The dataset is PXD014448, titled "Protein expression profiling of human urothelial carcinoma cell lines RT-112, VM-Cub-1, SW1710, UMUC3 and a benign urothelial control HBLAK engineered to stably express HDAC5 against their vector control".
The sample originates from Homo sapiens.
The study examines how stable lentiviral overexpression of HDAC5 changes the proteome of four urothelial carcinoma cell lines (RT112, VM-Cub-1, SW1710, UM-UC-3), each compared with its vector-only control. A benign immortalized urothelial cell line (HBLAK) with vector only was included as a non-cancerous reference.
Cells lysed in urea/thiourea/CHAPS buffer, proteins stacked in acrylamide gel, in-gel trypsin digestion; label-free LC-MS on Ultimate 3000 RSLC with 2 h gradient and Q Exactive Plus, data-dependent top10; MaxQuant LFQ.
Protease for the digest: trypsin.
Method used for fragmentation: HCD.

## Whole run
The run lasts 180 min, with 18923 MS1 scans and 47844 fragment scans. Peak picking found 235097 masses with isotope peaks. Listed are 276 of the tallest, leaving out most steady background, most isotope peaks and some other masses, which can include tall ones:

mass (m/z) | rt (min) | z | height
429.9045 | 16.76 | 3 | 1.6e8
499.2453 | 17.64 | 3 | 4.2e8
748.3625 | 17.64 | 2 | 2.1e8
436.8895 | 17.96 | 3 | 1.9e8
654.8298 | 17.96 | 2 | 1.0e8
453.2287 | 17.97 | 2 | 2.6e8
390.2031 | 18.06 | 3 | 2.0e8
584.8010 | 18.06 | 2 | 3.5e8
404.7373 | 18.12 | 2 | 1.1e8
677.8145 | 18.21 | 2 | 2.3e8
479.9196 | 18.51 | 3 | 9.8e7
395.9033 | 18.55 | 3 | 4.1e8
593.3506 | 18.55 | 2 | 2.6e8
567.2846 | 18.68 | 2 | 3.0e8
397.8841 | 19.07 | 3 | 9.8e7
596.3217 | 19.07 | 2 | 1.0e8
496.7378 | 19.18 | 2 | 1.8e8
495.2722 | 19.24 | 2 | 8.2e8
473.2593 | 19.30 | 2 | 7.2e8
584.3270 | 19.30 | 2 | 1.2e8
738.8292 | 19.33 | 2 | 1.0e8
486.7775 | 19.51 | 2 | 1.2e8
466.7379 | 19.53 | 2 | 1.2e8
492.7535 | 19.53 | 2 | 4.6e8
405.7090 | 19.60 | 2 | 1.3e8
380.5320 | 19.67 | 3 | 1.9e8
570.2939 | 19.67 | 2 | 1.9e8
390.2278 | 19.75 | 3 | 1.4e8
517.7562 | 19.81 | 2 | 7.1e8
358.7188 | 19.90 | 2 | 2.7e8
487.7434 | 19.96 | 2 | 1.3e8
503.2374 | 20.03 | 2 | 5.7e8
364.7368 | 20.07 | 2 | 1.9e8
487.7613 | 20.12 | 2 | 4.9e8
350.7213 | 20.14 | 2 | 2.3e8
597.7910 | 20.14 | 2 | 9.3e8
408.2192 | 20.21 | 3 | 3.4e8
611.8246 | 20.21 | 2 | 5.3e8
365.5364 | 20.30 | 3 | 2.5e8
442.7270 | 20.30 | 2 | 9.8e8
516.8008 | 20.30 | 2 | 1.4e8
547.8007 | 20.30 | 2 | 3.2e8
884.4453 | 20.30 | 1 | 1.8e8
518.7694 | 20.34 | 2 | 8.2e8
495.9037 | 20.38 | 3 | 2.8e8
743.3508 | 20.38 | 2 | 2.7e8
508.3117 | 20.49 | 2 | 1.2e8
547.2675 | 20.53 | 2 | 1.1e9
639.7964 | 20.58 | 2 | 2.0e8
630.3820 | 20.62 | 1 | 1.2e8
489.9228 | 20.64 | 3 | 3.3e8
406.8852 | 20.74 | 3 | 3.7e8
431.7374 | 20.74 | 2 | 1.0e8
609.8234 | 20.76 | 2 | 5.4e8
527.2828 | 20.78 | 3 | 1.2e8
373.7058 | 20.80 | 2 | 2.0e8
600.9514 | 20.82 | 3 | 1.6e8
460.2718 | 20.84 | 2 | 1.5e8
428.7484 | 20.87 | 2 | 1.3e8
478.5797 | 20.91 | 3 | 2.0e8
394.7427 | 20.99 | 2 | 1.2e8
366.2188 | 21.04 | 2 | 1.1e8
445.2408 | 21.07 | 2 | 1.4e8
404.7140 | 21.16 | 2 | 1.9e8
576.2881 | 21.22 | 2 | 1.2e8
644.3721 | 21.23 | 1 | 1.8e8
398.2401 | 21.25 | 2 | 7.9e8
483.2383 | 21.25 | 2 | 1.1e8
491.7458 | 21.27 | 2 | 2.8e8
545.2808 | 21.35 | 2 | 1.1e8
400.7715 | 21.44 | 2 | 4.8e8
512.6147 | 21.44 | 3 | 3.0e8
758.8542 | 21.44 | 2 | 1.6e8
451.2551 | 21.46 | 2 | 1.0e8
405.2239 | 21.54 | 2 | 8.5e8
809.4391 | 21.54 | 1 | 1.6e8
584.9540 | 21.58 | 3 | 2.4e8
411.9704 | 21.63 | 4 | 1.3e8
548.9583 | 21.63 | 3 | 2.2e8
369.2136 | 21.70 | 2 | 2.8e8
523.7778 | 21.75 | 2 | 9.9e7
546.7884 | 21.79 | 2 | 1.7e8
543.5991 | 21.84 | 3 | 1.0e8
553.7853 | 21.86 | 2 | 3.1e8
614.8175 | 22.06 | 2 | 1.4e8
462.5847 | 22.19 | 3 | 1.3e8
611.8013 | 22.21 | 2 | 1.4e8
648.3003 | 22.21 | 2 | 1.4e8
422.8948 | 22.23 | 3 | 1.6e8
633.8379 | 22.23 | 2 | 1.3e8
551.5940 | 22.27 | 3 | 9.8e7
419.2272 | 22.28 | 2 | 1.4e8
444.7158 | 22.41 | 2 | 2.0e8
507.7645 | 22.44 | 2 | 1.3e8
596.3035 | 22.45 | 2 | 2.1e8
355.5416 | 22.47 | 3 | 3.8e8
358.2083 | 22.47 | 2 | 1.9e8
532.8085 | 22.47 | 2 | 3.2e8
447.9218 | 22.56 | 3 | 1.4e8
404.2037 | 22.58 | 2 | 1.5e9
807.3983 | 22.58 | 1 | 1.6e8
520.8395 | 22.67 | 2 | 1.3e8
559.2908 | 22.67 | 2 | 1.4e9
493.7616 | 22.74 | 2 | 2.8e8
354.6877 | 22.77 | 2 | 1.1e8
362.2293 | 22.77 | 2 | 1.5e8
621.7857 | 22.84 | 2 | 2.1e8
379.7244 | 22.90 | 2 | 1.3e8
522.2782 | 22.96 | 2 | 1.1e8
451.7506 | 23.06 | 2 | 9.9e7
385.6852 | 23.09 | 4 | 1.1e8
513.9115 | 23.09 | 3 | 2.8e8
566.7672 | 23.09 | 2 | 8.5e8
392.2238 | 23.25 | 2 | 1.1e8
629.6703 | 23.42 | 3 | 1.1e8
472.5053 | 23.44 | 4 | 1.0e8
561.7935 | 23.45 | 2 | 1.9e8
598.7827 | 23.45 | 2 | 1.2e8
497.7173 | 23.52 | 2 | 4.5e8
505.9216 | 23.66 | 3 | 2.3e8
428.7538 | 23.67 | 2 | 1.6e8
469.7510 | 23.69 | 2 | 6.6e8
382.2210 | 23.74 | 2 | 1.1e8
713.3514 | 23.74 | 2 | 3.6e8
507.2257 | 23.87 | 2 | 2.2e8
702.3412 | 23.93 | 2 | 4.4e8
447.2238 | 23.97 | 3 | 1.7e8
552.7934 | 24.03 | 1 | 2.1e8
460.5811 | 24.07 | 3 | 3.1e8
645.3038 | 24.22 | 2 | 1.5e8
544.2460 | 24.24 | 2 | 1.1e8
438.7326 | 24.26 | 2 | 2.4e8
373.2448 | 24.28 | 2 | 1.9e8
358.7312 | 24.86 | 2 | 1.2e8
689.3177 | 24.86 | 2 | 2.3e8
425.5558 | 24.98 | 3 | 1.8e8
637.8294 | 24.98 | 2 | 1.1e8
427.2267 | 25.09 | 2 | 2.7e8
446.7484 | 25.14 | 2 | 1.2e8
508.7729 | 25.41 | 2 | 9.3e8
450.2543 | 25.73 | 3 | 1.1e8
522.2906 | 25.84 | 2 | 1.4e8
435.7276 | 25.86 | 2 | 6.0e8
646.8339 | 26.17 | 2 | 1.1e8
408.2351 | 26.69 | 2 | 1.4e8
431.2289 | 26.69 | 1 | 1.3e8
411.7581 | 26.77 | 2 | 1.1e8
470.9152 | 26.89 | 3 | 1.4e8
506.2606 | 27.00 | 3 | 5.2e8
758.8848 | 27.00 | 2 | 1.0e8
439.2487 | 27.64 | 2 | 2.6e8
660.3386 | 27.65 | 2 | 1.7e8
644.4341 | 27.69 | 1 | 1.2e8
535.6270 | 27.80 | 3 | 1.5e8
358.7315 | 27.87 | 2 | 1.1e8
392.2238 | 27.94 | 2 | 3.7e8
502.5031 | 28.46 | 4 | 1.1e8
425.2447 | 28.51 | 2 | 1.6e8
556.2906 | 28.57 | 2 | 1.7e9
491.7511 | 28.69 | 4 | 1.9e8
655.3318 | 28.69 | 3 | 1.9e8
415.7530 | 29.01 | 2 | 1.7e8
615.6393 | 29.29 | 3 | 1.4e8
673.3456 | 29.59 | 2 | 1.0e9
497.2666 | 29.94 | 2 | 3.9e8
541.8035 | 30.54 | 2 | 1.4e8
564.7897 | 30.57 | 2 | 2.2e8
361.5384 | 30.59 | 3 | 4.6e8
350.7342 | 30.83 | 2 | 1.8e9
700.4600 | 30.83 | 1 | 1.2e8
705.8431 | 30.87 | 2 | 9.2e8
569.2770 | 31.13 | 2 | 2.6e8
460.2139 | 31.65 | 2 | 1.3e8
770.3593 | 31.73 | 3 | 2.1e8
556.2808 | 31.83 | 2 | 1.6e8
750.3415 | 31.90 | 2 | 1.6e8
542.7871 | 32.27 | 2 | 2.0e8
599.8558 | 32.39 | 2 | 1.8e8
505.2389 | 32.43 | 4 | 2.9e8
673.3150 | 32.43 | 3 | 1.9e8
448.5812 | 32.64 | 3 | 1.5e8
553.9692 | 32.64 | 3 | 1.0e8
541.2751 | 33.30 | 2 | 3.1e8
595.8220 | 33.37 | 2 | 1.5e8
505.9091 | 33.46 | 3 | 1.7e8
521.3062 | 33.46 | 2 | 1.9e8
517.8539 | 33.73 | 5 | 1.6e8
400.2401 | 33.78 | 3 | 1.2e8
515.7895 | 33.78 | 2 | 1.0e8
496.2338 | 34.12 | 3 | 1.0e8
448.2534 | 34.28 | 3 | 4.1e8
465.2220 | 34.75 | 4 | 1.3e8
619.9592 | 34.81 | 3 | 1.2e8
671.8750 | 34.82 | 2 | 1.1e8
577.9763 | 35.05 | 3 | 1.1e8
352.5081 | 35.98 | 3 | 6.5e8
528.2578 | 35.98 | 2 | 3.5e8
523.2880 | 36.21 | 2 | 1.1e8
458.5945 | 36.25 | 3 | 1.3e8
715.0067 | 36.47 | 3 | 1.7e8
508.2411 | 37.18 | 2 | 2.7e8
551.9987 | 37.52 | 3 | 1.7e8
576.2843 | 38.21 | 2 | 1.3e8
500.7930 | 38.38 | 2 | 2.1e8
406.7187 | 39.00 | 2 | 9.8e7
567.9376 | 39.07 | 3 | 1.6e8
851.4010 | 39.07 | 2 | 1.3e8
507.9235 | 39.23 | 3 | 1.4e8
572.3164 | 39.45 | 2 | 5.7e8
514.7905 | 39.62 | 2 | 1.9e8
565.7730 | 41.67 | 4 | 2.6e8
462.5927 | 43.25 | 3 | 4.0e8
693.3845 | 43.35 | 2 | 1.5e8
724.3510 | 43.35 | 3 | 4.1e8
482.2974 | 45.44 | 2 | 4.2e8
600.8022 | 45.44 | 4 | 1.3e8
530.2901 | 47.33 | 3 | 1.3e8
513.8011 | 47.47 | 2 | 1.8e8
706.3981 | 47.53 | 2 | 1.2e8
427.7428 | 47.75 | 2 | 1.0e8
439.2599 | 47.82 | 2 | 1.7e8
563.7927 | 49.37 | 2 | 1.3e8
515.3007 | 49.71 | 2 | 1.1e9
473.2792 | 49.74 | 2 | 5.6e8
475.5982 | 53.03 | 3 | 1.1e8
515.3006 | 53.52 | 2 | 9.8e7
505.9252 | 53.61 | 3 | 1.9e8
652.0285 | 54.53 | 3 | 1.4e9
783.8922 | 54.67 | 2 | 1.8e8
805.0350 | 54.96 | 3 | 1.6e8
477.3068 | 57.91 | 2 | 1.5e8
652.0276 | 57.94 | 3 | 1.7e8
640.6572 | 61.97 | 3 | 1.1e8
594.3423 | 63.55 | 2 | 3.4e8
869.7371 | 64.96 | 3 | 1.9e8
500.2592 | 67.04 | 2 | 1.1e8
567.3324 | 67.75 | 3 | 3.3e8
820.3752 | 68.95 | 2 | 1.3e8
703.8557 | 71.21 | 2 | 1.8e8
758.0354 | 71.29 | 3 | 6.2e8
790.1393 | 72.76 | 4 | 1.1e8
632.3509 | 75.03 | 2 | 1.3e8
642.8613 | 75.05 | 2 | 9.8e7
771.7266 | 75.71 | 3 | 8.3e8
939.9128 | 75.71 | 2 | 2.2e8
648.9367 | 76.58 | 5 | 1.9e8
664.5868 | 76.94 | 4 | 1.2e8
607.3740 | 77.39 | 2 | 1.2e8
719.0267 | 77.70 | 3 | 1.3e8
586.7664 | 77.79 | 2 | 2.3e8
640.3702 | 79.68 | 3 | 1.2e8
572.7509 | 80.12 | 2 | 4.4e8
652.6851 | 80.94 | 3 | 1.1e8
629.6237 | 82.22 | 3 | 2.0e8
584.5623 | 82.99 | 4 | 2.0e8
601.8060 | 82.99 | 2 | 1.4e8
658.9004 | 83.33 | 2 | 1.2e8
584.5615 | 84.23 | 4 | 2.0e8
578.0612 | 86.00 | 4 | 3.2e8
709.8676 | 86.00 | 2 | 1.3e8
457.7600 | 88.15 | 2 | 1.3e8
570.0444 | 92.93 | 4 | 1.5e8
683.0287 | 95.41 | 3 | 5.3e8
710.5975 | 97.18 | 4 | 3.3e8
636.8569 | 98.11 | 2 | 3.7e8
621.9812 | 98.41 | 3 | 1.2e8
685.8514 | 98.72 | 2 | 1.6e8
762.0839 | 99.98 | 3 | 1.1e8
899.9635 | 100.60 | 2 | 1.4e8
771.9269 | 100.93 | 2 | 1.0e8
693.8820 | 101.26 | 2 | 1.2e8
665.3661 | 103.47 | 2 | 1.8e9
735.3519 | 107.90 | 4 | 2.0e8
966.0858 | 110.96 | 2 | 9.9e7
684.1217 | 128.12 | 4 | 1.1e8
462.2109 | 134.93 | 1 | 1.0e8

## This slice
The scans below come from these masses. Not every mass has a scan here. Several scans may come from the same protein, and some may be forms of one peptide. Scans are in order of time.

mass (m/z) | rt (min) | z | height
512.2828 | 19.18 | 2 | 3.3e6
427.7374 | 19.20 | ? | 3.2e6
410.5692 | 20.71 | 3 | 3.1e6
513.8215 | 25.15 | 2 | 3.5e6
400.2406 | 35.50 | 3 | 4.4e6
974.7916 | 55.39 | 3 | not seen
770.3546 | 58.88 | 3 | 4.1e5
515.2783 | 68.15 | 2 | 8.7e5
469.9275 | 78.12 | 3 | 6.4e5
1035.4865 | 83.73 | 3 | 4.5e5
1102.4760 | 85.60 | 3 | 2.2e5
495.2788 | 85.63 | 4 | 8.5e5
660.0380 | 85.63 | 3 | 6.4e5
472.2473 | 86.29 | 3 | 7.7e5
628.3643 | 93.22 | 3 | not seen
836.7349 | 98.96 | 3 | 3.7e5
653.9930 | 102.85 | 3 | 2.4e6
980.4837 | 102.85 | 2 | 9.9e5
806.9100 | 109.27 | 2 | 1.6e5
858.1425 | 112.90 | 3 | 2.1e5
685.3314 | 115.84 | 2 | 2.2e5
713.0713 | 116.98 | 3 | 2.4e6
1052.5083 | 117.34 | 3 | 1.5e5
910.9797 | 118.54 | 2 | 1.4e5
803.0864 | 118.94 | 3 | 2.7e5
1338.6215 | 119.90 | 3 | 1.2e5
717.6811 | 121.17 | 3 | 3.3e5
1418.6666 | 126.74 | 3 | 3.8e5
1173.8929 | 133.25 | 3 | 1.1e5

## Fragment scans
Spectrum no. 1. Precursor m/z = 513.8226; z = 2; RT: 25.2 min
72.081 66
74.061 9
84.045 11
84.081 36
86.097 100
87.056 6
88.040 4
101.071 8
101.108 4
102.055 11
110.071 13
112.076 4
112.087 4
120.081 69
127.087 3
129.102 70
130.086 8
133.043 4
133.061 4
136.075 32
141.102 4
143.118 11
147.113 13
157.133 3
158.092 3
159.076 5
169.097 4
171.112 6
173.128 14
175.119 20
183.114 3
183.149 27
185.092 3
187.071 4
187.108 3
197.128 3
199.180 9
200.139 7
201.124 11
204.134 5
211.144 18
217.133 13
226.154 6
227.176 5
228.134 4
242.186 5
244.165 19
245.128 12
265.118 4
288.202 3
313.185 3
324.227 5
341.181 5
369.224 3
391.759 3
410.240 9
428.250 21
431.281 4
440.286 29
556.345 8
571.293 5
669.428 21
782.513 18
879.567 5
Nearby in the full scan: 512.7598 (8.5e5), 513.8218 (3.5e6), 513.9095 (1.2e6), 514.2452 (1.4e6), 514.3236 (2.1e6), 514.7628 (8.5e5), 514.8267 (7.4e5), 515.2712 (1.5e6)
Assigned peaks:
147.113: y1
244.165: y2
428.250: y4
556.345: y5
669.428: y6
782.513: y7
391.759: y7^2+
879.567: y8
440.286: y8^2+
245.128: b2
129.102: y1-18
130.086: y1-17
226.154: y2-18
313.185: y3-18
410.240: y4-18
431.281: y8-18^2+
217.133: a2
183.149: internal PL-28
185.092: internal PS
199.180: internal LL-28
211.144: internal PL
227.176: internal LL
242.186: internal LK
324.227: internal PLL
84.081: immonium K-17
86.097: immonium L/I
101.108: immonium K
120.081: immonium F
Sequence: FPLLKPSPK
Confidence in the match: 99%
Source protein: Isoleucine--tRNA ligase, mitochondrial (IARS2, Q9NSE4)

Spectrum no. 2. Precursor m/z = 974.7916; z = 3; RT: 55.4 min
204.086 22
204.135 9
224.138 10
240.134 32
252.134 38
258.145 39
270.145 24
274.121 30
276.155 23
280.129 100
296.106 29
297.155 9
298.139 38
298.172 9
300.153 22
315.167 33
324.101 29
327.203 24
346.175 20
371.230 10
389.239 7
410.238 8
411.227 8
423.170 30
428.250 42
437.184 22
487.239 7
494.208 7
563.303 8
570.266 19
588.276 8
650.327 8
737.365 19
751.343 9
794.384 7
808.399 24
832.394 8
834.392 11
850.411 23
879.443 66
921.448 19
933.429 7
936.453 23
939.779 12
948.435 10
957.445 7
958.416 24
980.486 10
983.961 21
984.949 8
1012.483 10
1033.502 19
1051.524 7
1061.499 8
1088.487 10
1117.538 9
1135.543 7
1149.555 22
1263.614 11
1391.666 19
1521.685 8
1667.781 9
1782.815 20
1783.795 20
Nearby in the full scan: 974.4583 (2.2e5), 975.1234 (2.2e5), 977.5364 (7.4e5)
Assigned peaks:
276.155: y2
389.239: y3
563.303: y5
737.365: y7
808.399: y8
315.167: b2
428.250: b3
588.276: b4
751.343: b5
850.411: b6
921.448: b7
1149.555: b9
258.145: y2-18
371.230: y3-18
297.155: b2-18
298.139: b2-17
410.238: b3-18
411.227: b3-17
570.266: b4-18
832.394: b6-18
300.153: internal ALD
423.170: internal C[+57.0215]YV
437.184: internal LC[+57.0215]Y
494.208: internal C[+57.0215]YVA
Sequence: [+57.0215]-EKLC[+57.0215]YVALDFEQEMAMVASSSSLEK
Confidence in the match: 75%
Source protein: POTE ankyrin domain family member J (POTEJ, P0CG39), if the peptide is right

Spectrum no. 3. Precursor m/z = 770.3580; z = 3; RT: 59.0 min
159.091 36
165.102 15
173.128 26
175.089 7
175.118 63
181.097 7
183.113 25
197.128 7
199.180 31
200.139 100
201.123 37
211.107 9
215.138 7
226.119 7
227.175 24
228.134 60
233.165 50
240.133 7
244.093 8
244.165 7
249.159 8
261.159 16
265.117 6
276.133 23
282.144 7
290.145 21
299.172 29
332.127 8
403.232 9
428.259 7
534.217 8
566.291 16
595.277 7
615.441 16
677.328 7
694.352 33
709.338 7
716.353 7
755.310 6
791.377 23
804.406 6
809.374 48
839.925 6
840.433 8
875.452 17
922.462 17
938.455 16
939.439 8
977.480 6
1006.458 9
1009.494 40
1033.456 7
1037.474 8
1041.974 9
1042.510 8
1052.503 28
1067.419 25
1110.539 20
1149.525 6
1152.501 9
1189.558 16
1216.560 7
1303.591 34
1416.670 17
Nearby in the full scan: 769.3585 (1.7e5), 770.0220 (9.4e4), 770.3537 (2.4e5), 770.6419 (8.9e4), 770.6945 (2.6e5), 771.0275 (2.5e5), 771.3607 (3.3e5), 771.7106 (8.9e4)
Assigned peaks: none made
Sequence: unassigned

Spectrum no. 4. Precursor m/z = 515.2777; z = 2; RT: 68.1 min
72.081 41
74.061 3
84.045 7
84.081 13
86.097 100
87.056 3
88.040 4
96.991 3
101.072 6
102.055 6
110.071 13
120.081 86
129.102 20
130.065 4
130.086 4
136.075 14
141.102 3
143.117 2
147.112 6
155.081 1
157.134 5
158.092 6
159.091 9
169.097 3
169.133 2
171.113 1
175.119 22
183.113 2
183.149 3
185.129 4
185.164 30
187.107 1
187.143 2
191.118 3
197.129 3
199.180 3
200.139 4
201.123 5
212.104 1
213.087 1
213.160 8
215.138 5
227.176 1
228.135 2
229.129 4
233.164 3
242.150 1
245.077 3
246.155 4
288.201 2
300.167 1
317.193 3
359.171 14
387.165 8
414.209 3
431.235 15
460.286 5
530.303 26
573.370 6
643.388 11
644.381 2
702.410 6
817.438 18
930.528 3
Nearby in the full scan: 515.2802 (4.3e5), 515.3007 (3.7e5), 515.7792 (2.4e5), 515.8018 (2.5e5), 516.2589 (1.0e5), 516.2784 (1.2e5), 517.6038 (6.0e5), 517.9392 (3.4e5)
Assigned peaks:
175.119: y1
246.155: y2
317.193: y3
431.235: y4
530.303: y5
643.388: y6
387.165: b4
158.092: y1-17
229.129: y2-17
300.167: y3-17
414.209: y4-17
84.045: a1
212.104: a3
359.171: a4
72.081: immonium V
86.097: immonium L/I
87.056: immonium N
101.072: immonium Q
120.081: immonium F
Sequence: [-17.0265]-QGAFLVNAAR
Confidence in the match: 99%
Source protein: C-terminal-binding protein 2 (CTBP2, P56545)
Probable second peptide in the scan: VLDELTLAR (2+, m/z 515.30): b2 213.160, y4 460.286, y5 573.370, y6 702.410, y7 817.438, y8 930.528

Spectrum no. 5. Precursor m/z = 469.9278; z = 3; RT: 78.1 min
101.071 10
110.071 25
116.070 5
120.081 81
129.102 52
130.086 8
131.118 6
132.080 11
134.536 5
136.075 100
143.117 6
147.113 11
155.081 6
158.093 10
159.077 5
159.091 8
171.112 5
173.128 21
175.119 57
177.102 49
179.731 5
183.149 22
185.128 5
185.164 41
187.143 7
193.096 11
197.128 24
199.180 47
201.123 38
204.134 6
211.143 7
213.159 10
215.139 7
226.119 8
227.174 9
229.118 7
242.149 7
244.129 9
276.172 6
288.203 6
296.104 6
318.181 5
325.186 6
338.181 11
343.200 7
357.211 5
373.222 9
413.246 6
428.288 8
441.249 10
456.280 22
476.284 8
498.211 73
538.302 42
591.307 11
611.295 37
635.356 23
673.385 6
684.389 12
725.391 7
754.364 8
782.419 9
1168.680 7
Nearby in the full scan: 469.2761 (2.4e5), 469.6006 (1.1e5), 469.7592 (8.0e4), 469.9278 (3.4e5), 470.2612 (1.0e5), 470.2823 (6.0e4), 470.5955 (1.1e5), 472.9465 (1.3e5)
Assigned peaks:
175.119: y1
338.181: y2
498.211: y3
611.295: y4
244.129: b2
343.200: b3
456.280: b4
684.389: b6
158.093: y1-17
226.119: b2-18
325.186: b3-18
428.288: a4
136.075: immonium Y
Sequence: KDVIIDLLC[+57.0215]YR
Confidence in the match: 99%
Source protein: 2-oxoadipate dehydrogenase complex component E1 (DHTKD1, Q96HY7)

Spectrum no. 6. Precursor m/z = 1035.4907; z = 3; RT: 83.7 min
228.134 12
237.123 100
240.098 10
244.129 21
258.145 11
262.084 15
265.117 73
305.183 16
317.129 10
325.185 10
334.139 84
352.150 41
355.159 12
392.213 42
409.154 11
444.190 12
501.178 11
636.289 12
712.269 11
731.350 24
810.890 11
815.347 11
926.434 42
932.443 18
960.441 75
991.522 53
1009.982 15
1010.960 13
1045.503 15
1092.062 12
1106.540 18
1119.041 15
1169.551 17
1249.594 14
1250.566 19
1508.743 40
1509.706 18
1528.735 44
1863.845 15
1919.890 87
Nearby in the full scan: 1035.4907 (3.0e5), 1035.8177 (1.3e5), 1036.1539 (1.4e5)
Assigned peaks:
305.183: y3
392.213: y4
991.522: y10
1106.540: y11
1508.743: y15
1919.890: y19
960.441: y19^2+
1009.982: y20^2+
1045.503: y21^2+
1119.041: y22^2+
1169.551: y23^2+
1249.594: y24^2+
265.117: b2
352.150: b3
334.139: b3-18
237.123: a2
228.134: internal AVG
244.129: internal KD
258.145: internal LSG
262.084: internal C[+57.0215]T
317.129: internal GVC[+57.0215]
325.185: internal AVGP
355.159: internal PEQ
409.154: internal C[+57.0215]TF
Sequence: TYSVGVC[+57.0215]TFAVGPEQGGC[+57.0215]KDGGVC[+57.0215]LLSGTK
Confidence in the match: 90%
Source protein: Cation-independent mannose-6-phosphate receptor (IGF2R, P11717)

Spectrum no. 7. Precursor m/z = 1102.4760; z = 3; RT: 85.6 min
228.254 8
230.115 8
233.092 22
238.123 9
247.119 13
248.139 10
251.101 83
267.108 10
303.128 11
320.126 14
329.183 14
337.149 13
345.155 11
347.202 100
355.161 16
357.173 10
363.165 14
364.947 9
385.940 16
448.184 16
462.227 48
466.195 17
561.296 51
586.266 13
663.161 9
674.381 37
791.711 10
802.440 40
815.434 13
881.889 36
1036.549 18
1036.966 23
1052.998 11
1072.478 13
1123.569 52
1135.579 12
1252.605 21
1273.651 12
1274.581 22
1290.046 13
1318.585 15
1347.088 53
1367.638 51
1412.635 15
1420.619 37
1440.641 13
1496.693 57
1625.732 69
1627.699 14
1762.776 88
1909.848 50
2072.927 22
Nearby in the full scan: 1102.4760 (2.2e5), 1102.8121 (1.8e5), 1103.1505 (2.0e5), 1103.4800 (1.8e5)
Assigned peaks:
347.202: y3
462.227: y4
561.296: y5
674.381: y6
802.440: y7
1036.549: y9
1123.569: y10
1252.605: y11
1367.638: y12
1496.693: y13
1625.732: y14
1762.776: y15
881.889: y15^2+
1909.848: y16
2072.927: y17
1036.966: y17^2+
1072.478: y18^2+
1290.046: y22^2+
1318.585: y23^2+
1347.088: y24^2+
1420.619: y25^2+
251.101: b2
466.195: b4
329.183: y6-17^2+
233.092: b2-18
320.126: b3-18
448.184: b4-18
267.108: internal HE
303.128: internal SSQ
345.155: internal SQF-18
363.165: internal SQF
Sequence: YSSQFGGGSQYAYFHEEDESSFQLVDTAR
Confidence in the match: 99%
Source protein: Eukaryotic translation initiation factor 3 subunit D (EIF3D, O15371)

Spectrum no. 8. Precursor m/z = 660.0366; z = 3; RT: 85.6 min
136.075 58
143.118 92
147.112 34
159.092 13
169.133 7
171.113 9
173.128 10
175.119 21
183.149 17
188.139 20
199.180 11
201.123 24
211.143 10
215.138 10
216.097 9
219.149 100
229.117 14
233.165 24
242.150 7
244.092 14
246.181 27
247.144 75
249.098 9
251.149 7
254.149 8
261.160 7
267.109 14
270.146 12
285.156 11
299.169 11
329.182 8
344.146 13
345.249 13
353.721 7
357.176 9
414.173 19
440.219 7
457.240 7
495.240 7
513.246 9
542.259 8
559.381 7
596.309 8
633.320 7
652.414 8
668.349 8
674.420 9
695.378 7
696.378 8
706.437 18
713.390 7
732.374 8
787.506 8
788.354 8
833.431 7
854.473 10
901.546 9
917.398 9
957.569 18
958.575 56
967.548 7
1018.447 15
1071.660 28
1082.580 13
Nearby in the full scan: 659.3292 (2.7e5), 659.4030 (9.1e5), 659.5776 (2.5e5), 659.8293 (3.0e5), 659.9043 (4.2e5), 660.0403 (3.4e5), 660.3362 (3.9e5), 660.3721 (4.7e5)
Assigned peaks:
147.112: y1
246.181: y2
345.249: y3
173.128: y3^2+
652.414: y6
854.473: y8
967.548: y9
1082.580: y10
171.113: b1
299.169: b2
542.259: b4
143.118: a1
357.176: internal NEI
Sequence: [+57.0215]-LQNEILKDLSDGIHVVK
Confidence in the match: 85%
Source protein: Cytoskeleton-associated protein 4 (CKAP4, Q07065)

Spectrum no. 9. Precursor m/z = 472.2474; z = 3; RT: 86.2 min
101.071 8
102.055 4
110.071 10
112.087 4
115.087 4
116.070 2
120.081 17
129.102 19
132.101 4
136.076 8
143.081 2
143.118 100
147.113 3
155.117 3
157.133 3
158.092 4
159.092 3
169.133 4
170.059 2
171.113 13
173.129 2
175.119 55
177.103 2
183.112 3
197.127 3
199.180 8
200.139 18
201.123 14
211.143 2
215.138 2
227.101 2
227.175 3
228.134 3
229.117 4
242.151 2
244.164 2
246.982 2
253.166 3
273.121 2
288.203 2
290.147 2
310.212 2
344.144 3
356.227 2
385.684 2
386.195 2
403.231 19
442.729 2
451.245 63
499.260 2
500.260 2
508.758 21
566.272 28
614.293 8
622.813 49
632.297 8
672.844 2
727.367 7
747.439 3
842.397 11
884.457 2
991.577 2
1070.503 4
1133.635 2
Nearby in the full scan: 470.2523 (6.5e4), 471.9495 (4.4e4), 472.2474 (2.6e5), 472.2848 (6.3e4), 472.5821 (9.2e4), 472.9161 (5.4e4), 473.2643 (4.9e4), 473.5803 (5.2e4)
Assigned peaks:
175.119: y1
290.147: y2
403.231: y3
632.297: y5
451.245: y7^2+
508.758: y8^2+
566.272: y9^2+
622.813: y10^2+
171.113: b2
158.092: y1-17
273.121: y2-17
614.293: y5-18
884.457: y7-17
442.729: y7-17^2+
143.118: a2
199.180: internal LL-28
201.123: internal LD-28
227.175: internal LL
229.117: internal LD
344.144: internal LDD
499.260: internal DLRN
112.087: immonium R-17
Sequence: GLLDDLRNDLDR
Confidence in the match: 99%
Source protein: Cytoskeleton-associated protein 4 (CKAP4, Q07065)

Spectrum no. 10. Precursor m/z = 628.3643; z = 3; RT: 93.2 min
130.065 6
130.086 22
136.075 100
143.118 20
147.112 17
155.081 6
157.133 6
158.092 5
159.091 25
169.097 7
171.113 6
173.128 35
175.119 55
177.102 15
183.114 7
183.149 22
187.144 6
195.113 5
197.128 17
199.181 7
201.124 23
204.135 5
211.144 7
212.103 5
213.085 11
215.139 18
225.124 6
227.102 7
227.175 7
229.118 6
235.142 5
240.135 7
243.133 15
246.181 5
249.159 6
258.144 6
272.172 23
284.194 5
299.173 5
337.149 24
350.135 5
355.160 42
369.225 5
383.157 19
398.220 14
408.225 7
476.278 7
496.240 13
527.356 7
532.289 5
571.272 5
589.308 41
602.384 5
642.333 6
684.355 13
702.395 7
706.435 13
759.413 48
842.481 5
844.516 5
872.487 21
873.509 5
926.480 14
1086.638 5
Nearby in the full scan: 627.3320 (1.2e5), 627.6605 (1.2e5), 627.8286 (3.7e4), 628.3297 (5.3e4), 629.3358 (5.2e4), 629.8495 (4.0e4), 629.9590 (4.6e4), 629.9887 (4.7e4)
Assigned peaks:
147.112: y1
246.181: y2
602.384: y5
844.516: y7
1086.638: y9
258.144: b2
571.272: b5
684.355: b6
926.480: b8
130.086: y1-17
240.135: b2-18
Sequence: KESPELLELIEDLKVK
Confidence in the match: 90%
Source protein: Something about silencing protein 10 (UTP3, Q9NQZ2)

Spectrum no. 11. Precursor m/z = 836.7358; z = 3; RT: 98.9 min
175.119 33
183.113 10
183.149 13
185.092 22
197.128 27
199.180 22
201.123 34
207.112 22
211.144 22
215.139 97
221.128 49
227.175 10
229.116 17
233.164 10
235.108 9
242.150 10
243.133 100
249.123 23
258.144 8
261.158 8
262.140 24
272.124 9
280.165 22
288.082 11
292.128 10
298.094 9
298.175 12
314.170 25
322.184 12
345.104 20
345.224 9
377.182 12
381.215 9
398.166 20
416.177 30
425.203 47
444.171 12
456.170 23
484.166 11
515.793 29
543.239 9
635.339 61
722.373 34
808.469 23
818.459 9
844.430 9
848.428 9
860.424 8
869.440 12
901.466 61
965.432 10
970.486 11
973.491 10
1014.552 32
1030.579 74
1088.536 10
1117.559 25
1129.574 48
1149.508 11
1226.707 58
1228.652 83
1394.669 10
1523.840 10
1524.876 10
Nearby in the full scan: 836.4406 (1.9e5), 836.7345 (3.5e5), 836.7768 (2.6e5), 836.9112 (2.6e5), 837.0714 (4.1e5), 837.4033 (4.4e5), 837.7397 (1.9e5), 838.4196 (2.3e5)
Assigned peaks:
262.140: y2
425.203: y3
635.339: y5
722.373: y6
869.440: y7
970.486: y8
1117.559: y9
1394.669: y11
243.133: b2
314.170: b3
215.139: a2
280.165: internal SPI-18
298.175: internal SPI
Sequence: IEAYNIC[+57.0215]HLNYFTFSPIYDK
Confidence in the match: 99%
Source protein: Beta-mannosidase (MANBA, O00462)

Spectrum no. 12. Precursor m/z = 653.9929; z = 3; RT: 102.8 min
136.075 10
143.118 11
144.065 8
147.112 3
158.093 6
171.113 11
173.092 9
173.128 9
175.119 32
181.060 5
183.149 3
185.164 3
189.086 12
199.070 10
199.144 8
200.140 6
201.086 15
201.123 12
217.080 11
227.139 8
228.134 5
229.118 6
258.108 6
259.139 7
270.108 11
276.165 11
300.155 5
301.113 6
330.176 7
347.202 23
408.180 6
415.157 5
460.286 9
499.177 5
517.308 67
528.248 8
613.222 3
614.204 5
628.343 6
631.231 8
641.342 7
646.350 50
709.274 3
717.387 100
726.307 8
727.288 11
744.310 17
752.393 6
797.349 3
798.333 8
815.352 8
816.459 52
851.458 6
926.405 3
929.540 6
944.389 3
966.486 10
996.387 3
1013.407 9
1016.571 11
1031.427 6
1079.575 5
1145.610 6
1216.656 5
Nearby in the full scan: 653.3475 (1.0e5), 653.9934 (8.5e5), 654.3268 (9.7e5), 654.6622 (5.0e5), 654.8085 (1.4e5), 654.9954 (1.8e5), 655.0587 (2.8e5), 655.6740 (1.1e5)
Assigned peaks:
175.119: y1
276.165: y2
347.202: y3
460.286: y4
517.308: y5
646.350: y6
717.387: y7
816.459: y8
929.540: y9
1016.571: y10
1145.610: y11
1216.656: y12
217.080: b2
631.231: b6
744.310: b7
815.352: b8
944.389: b9
1031.427: b10
158.093: y1-17
259.139: y2-17
330.176: y3-17
628.343: y6-18
199.070: b2-18
499.177: b5-18
613.222: b6-18
614.204: b6-17
726.307: b7-18
727.288: b7-17
797.349: b8-18
798.333: b8-17
1013.407: b10-18
189.086: a2
143.118: internal VA-28
171.113: internal VA
173.092: internal AT
173.128: internal SL-28
200.140: internal NI-28
201.086: internal AE
201.123: internal SL
228.134: internal NI
258.108: internal AEG
300.155: internal VAE
301.113: internal NGE
415.157: internal NGEN
Sequence: DTNGENIAESLVAEGLATR
Confidence in the match: 99%
Source protein: Staphylococcal nuclease domain-containing protein 1 (SND1, Q7KZF4)

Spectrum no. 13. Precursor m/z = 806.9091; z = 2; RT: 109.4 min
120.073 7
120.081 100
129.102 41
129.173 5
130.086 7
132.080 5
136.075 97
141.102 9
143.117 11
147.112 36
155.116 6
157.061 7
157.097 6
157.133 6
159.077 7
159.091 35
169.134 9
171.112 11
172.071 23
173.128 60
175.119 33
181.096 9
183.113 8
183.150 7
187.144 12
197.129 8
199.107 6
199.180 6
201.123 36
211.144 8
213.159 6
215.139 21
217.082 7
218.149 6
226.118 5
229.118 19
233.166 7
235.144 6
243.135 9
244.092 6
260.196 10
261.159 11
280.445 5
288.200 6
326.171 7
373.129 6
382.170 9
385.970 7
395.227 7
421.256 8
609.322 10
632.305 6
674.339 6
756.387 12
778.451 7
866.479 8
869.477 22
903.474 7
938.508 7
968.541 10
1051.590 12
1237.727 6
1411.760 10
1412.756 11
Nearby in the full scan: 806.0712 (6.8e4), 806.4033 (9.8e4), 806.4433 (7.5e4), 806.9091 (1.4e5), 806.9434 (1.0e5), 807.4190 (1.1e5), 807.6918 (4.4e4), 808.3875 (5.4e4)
Assigned peaks:
147.112: y1
260.196: y2
609.322: y5
756.387: y6
869.477: y7
968.541: y8
172.071: b2
129.102: y1-18
130.086: y1-17
120.081: immonium F
Sequence: GNSDGTLVLFFSDLK
Confidence in the match: 80%
Source protein: 2'-5'-oligoadenylate synthase 2 (OAS2, P29728), if the peptide is right

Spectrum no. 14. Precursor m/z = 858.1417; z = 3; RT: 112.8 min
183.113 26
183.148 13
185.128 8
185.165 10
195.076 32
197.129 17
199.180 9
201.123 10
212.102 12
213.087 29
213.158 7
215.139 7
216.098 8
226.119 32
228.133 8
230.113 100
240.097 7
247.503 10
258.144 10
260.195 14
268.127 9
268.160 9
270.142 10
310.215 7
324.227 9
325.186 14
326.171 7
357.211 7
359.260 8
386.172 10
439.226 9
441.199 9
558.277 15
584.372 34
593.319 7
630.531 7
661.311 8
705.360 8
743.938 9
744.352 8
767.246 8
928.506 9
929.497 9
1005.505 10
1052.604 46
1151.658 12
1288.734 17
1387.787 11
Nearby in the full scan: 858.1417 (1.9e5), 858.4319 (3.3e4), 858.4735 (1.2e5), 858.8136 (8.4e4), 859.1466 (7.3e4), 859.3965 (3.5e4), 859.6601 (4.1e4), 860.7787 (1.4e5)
Assigned peaks:
260.195: y2
359.260: y3
584.372: y5
1052.604: y10
1151.658: y11
1288.734: y12
1387.787: y13
743.938: y14^2+
230.113: b2
212.102: b2-18
213.087: b2-17
325.186: b3-18
326.171: b3-17
441.199: b4-17
929.497: b17-17^2+
183.113: internal TV-18
185.165: internal VL-28
201.123: internal TV
213.158: internal VL
226.119: internal PQ
228.133: internal IN
439.226: internal NPQV
Sequence: TQLDETVLWVVHVSGPINPQVLK
Confidence in the match: 90%
Source protein: Uncharacterized protein KIAA2013 (KIAA2013, Q8IYS2)

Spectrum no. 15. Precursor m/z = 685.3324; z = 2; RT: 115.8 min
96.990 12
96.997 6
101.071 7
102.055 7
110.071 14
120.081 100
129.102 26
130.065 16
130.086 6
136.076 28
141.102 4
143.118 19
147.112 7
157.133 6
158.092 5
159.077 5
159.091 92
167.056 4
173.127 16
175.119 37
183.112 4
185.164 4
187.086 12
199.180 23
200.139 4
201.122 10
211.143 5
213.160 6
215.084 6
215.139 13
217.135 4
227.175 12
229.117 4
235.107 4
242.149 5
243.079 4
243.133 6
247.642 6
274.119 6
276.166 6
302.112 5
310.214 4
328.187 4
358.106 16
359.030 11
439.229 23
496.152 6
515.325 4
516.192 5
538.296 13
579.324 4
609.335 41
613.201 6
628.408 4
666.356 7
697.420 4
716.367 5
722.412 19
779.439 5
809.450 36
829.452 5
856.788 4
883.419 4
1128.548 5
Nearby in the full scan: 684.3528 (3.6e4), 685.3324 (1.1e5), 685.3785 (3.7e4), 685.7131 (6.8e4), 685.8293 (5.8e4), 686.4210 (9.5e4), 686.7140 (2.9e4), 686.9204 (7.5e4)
Assigned peaks:
175.119: y1
276.166: y2
439.229: y3
538.296: y4
609.335: y5
722.412: y6
809.450: y7
158.092: y1-17
136.076: immonium Y
159.091: immonium W
Sequence: C[+57.0215]VDWSIAVYTR
Confidence in the match: 99%
Source protein: Staphylococcal nuclease domain-containing protein 1 (SND1, Q7KZF4)

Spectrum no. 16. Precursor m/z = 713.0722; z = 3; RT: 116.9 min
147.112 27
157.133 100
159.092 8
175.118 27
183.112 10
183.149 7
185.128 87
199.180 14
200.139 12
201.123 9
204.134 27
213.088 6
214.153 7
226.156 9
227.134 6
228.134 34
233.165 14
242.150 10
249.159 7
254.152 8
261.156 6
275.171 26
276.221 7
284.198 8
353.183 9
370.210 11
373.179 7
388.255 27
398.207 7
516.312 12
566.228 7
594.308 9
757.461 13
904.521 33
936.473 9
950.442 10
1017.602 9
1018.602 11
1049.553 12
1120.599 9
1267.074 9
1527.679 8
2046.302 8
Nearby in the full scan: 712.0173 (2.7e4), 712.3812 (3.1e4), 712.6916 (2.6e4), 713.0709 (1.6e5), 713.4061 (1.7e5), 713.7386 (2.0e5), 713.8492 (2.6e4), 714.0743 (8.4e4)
Assigned peaks:
147.112: y1
204.134: y2
275.171: y3
388.255: y4
516.312: y5
757.461: y7
904.521: y8
1017.602: y9
185.128: b2
284.198: b3
1120.599: b10
157.133: a2
200.139: internal VQ-28
214.153: internal LQ-28
228.134: internal VQ
242.150: internal LQ
370.210: internal LQQ
1018.602: y9 isotope
Sequence: ALVQTEDHLLLFLQQLAGK
Confidence in the match: 99%
Source protein: ER membrane protein complex subunit 1 (EMC1, Q8N766)

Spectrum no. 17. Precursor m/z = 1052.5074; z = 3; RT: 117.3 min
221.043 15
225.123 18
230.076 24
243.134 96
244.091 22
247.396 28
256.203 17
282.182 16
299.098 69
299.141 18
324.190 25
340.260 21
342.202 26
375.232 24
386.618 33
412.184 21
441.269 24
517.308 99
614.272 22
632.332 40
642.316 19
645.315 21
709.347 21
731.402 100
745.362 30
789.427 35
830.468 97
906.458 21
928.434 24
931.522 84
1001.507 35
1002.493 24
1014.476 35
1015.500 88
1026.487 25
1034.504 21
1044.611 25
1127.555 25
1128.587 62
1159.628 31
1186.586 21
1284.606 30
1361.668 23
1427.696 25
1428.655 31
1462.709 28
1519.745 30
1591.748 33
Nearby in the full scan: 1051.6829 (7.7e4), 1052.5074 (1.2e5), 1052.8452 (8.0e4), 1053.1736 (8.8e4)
Assigned peaks:
375.232: y3
517.308: y5
632.332: y6
731.402: y7
830.468: y8
931.522: y9
1044.611: y10
1159.628: y11
1361.668: y13
1519.745: y15
230.076: b2
299.098: b3-18
412.184: b4-18
225.123: internal IE-18
243.134: internal IE
Sequence: NDSLYGISNIDTTIEGTSDDLTVVDAASLR
Confidence in the match: 90%
Source protein: Isoform 4 of Mitochondrial fission factor (MFF, Q9GZY8-4)

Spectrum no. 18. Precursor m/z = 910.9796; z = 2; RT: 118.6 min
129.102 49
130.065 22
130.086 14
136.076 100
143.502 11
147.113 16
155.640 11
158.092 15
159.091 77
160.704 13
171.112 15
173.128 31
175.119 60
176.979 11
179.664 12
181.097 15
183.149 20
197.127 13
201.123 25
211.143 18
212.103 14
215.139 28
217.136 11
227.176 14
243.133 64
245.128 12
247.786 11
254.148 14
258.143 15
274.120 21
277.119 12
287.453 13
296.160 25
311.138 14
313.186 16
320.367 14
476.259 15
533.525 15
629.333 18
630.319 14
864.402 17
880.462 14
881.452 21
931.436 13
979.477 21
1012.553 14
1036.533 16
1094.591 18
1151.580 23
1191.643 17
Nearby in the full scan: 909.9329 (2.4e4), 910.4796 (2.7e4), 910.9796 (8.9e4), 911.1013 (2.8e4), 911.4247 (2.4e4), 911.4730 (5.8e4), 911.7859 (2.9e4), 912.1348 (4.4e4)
Assigned peaks: none made
Sequence: none found

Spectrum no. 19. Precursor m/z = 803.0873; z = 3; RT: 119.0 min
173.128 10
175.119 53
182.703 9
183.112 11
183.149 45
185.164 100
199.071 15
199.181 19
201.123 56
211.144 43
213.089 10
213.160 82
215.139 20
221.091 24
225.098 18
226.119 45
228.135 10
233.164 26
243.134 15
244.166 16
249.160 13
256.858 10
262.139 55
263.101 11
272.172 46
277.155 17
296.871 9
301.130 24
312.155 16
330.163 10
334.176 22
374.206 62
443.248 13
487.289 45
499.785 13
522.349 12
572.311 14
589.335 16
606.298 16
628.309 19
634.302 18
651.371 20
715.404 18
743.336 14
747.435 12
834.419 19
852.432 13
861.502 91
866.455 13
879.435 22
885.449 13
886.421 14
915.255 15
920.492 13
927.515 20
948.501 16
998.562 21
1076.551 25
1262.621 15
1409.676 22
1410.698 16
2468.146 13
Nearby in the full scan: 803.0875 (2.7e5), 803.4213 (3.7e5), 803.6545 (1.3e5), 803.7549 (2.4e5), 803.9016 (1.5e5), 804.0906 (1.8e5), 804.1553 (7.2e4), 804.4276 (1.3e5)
Assigned peaks:
262.139: y2
651.371: y5
861.502: y7
998.562: y8
499.785: y8^2+
221.091: b2
334.176: b3
634.302: b5
834.419: b7
1076.551: b9
1262.621: b10
1409.676: b11
747.435: y6-17
606.298: a5
374.206: internal PLY
443.248: internal SLLE
487.289: internal PLYL
715.404: internal PLYLLD
Sequence: YGLYHSLLEWFHPLYLLDK
Confidence in the match: 99%
Source protein: Tissue alpha-L-fucosidase (FUCA1, P04066)

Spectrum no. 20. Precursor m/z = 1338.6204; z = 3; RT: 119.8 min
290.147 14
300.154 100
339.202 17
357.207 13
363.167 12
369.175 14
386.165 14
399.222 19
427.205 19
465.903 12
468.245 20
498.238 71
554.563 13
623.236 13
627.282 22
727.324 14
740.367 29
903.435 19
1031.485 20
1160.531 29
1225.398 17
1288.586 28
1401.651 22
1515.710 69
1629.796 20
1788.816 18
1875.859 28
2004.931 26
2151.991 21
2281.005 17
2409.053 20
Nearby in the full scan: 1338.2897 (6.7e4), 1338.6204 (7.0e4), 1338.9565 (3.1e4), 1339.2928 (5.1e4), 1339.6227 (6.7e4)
Assigned peaks:
290.147: y2
427.205: y3
498.238: y4
627.282: y5
740.367: y6
903.435: y7
1031.485: y8
1160.531: y9
1288.586: y10
1401.651: y11
1515.710: y12
1788.816: y14
1875.859: y15
2409.053: y19
300.154: b3
399.222: b4
468.245: b5-18
363.167: internal FQS
386.165: internal QEQ
Sequence: LGEVSVESENYVQAVEEFQSC[+57.0215]LNLQEQYLEAHDR isolated at M+1
Confidence in the match: 70%
Other possibilities: LGEVSVESEN[+0.9840]YVQAVEEFQSC[+57.0215]LNLQEQYLEAHDR - 10%; LGEVSVESENYVQAVEEFQ[+0.9840]SC[+57.0215]LNLQEQYLEAHDR - 5%
Source protein: Nuclear autoantigenic sperm protein (NASP, P49321)

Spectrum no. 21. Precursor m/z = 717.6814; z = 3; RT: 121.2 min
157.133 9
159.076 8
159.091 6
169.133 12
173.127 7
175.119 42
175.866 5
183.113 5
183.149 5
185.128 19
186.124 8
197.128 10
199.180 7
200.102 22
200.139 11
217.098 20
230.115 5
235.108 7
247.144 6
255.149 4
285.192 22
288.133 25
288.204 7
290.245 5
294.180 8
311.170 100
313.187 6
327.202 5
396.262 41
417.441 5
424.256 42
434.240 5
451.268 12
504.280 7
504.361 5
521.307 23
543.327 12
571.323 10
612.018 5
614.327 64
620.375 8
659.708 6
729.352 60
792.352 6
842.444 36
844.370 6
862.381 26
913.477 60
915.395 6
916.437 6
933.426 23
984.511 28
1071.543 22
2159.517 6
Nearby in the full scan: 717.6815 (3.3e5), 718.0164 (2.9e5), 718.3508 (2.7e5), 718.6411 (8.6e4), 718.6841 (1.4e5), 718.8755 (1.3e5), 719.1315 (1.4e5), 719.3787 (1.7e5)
Assigned peaks:
175.119: y1
288.204: y2
451.268: y3
614.327: y4
729.352: y5
842.444: y6
913.477: y7
984.511: y8
1071.543: y9
200.102: b3
313.187: b4
862.381: b10
933.426: b11
434.240: y3-17
844.370: b10-18
285.192: a4
157.133: internal AI-28
159.076: internal SA
185.128: internal AI
217.098: internal FS-18
230.115: internal SAA
235.108: internal FS
Sequence: AGAIGC[+57.0215]GGFAAFSAAIDYYLR
Confidence in the match: 99%
Source protein: Mitochondrial import inner membrane translocase subunit Tim22 (TIMM22, Q9Y584)

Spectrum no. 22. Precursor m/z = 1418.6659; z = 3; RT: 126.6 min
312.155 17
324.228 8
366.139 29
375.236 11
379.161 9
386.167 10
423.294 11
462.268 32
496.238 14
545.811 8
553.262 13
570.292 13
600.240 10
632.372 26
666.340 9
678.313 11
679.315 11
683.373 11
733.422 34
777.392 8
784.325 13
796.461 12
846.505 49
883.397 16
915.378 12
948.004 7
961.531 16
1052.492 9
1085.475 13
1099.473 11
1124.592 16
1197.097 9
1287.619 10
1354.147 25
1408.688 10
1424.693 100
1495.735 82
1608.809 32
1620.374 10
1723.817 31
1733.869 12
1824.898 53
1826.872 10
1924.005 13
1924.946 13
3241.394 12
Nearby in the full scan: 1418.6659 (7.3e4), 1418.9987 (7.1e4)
Assigned peaks:
375.236: y3
462.268: y4
632.372: y6
733.422: y7
846.505: y8
961.531: y9
1124.592: y10
1424.693: y13
1495.735: y14
1608.809: y15
1824.898: y17
1354.147: y25^2+
379.161: b3
784.325: b6-18
312.155: internal PVD
496.238: internal PSPVD
Sequence: NTYFEFETALAC[+57.0215]VPSPVDC[+57.0215]QVTDLAGNEYDLTGLSTVR isolated at M+1
Confidence in the match: 90%
Source protein: Cation-independent mannose-6-phosphate receptor (IGF2R, P11717)

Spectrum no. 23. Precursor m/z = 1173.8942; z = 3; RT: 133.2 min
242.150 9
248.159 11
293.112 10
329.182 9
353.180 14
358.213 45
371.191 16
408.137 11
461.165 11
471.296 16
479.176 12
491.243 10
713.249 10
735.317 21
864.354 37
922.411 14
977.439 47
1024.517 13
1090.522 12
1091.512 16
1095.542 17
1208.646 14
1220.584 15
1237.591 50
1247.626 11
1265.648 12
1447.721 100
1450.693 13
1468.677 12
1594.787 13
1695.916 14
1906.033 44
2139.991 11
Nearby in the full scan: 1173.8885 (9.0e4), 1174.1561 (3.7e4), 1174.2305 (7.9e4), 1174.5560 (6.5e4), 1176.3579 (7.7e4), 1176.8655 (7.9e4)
Assigned peaks:
248.159: y2
491.243: y4
735.317: y6
864.354: y7
977.439: y8
1090.522: y9
1237.591: y10
1447.721: y12
1594.787: y13
371.191: b3
353.180: b3-18
242.150: internal IQ
293.112: internal YE
358.213: internal FPI
408.137: internal YED
471.296: internal PIFL
479.176: internal AYED
Sequence: EIQWNSLGNGLAYEDFSFPIFLLEDENETK isolated at M+1
Confidence in the match: 75%
Other possibilities: EIQWNSLGN[+0.9840]GLAYEDFSFPIFLLEDENETK - 10%
The 1 Da shift has two readings: isotope or deamidation.
Source protein: Nicastrin (NCSTN, Q92542)

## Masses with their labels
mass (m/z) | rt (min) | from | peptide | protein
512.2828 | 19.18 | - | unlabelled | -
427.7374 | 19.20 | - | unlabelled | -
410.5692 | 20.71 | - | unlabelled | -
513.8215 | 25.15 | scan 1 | FPLLKPSPK | IARS2
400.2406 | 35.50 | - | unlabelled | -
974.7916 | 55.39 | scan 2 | [+57.0215]-EKLC[+57.0215]YVALDFEQEMAMVASSSSLEK (uncertain) | POTEJ, if the peptide is right
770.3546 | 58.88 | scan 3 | unlabelled | -
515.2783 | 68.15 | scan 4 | [-17.0265]-QGAFLVNAAR | CTBP2
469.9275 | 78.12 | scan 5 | KDVIIDLLC[+57.0215]YR | DHTKD1
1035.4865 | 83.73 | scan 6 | TYSVGVC[+57.0215]TFAVGPEQGGC[+57.0215]KDGGVC[+57.0215]LLSGTK | IGF2R
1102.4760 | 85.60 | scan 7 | YSSQFGGGSQYAYFHEEDESSFQLVDTAR | EIF3D
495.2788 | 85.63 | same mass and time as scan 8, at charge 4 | [+57.0215]-LQNEILKDLSDGIHVVK | CKAP4
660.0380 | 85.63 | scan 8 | [+57.0215]-LQNEILKDLSDGIHVVK | CKAP4
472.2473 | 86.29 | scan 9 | GLLDDLRNDLDR | CKAP4
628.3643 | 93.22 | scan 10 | KESPELLELIEDLKVK | UTP3
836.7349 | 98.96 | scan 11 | IEAYNIC[+57.0215]HLNYFTFSPIYDK | MANBA
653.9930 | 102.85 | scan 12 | DTNGENIAESLVAEGLATR | SND1
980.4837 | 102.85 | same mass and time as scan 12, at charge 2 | DTNGENIAESLVAEGLATR | SND1
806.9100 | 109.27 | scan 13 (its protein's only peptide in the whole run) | GNSDGTLVLFFSDLK (uncertain) | OAS2, if the peptide is right (rests on one peptide)
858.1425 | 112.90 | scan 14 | TQLDETVLWVVHVSGPINPQVLK | KIAA2013
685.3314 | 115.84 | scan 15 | C[+57.0215]VDWSIAVYTR | SND1
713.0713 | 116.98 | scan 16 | ALVQTEDHLLLFLQQLAGK | EMC1
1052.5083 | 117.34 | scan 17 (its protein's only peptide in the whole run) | NDSLYGISNIDTTIEGTSDDLTVVDAASLR | MFF (rests on one peptide)
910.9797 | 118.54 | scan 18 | unlabelled | -
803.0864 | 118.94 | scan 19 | YGLYHSLLEWFHPLYLLDK | FUCA1
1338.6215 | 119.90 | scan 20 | LGEVSVESENYVQAVEEFQSC[+57.0215]LNLQEQYLEAHDR isolated at M+1 (modification uncertain) | NASP
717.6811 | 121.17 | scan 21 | AGAIGC[+57.0215]GGFAAFSAAIDYYLR | TIMM22
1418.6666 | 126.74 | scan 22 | NTYFEFETALAC[+57.0215]VPSPVDC[+57.0215]QVTDLAGNEYDLTGLSTVR isolated at M+1 | IGF2R
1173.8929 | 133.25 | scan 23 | EIQWNSLGNGLAYEDFSFPIFLLEDENETK isolated at M+1 (uncertain) | NCSTN

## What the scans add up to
- Scans 6 and 22: 2 peptides of Cation-independent mannose-6-phosphate receptor (IGF2R, P11717). These scans cover residues 1066-1103 and 1833-1862 of its 2491 residues.
- Scans 8 and 9: 2 peptides of Cytoskeleton-associated protein 4 (CKAP4, Q07065). These scans cover residues 207-223 and 579-590 of its 602 residues.
- Scans 12 and 15: 2 peptides of Staphylococcal nuclease domain-containing protein 1 (SND1, Q7KZF4). These scans cover residues 117-135 and 296-306 of its 910 residues.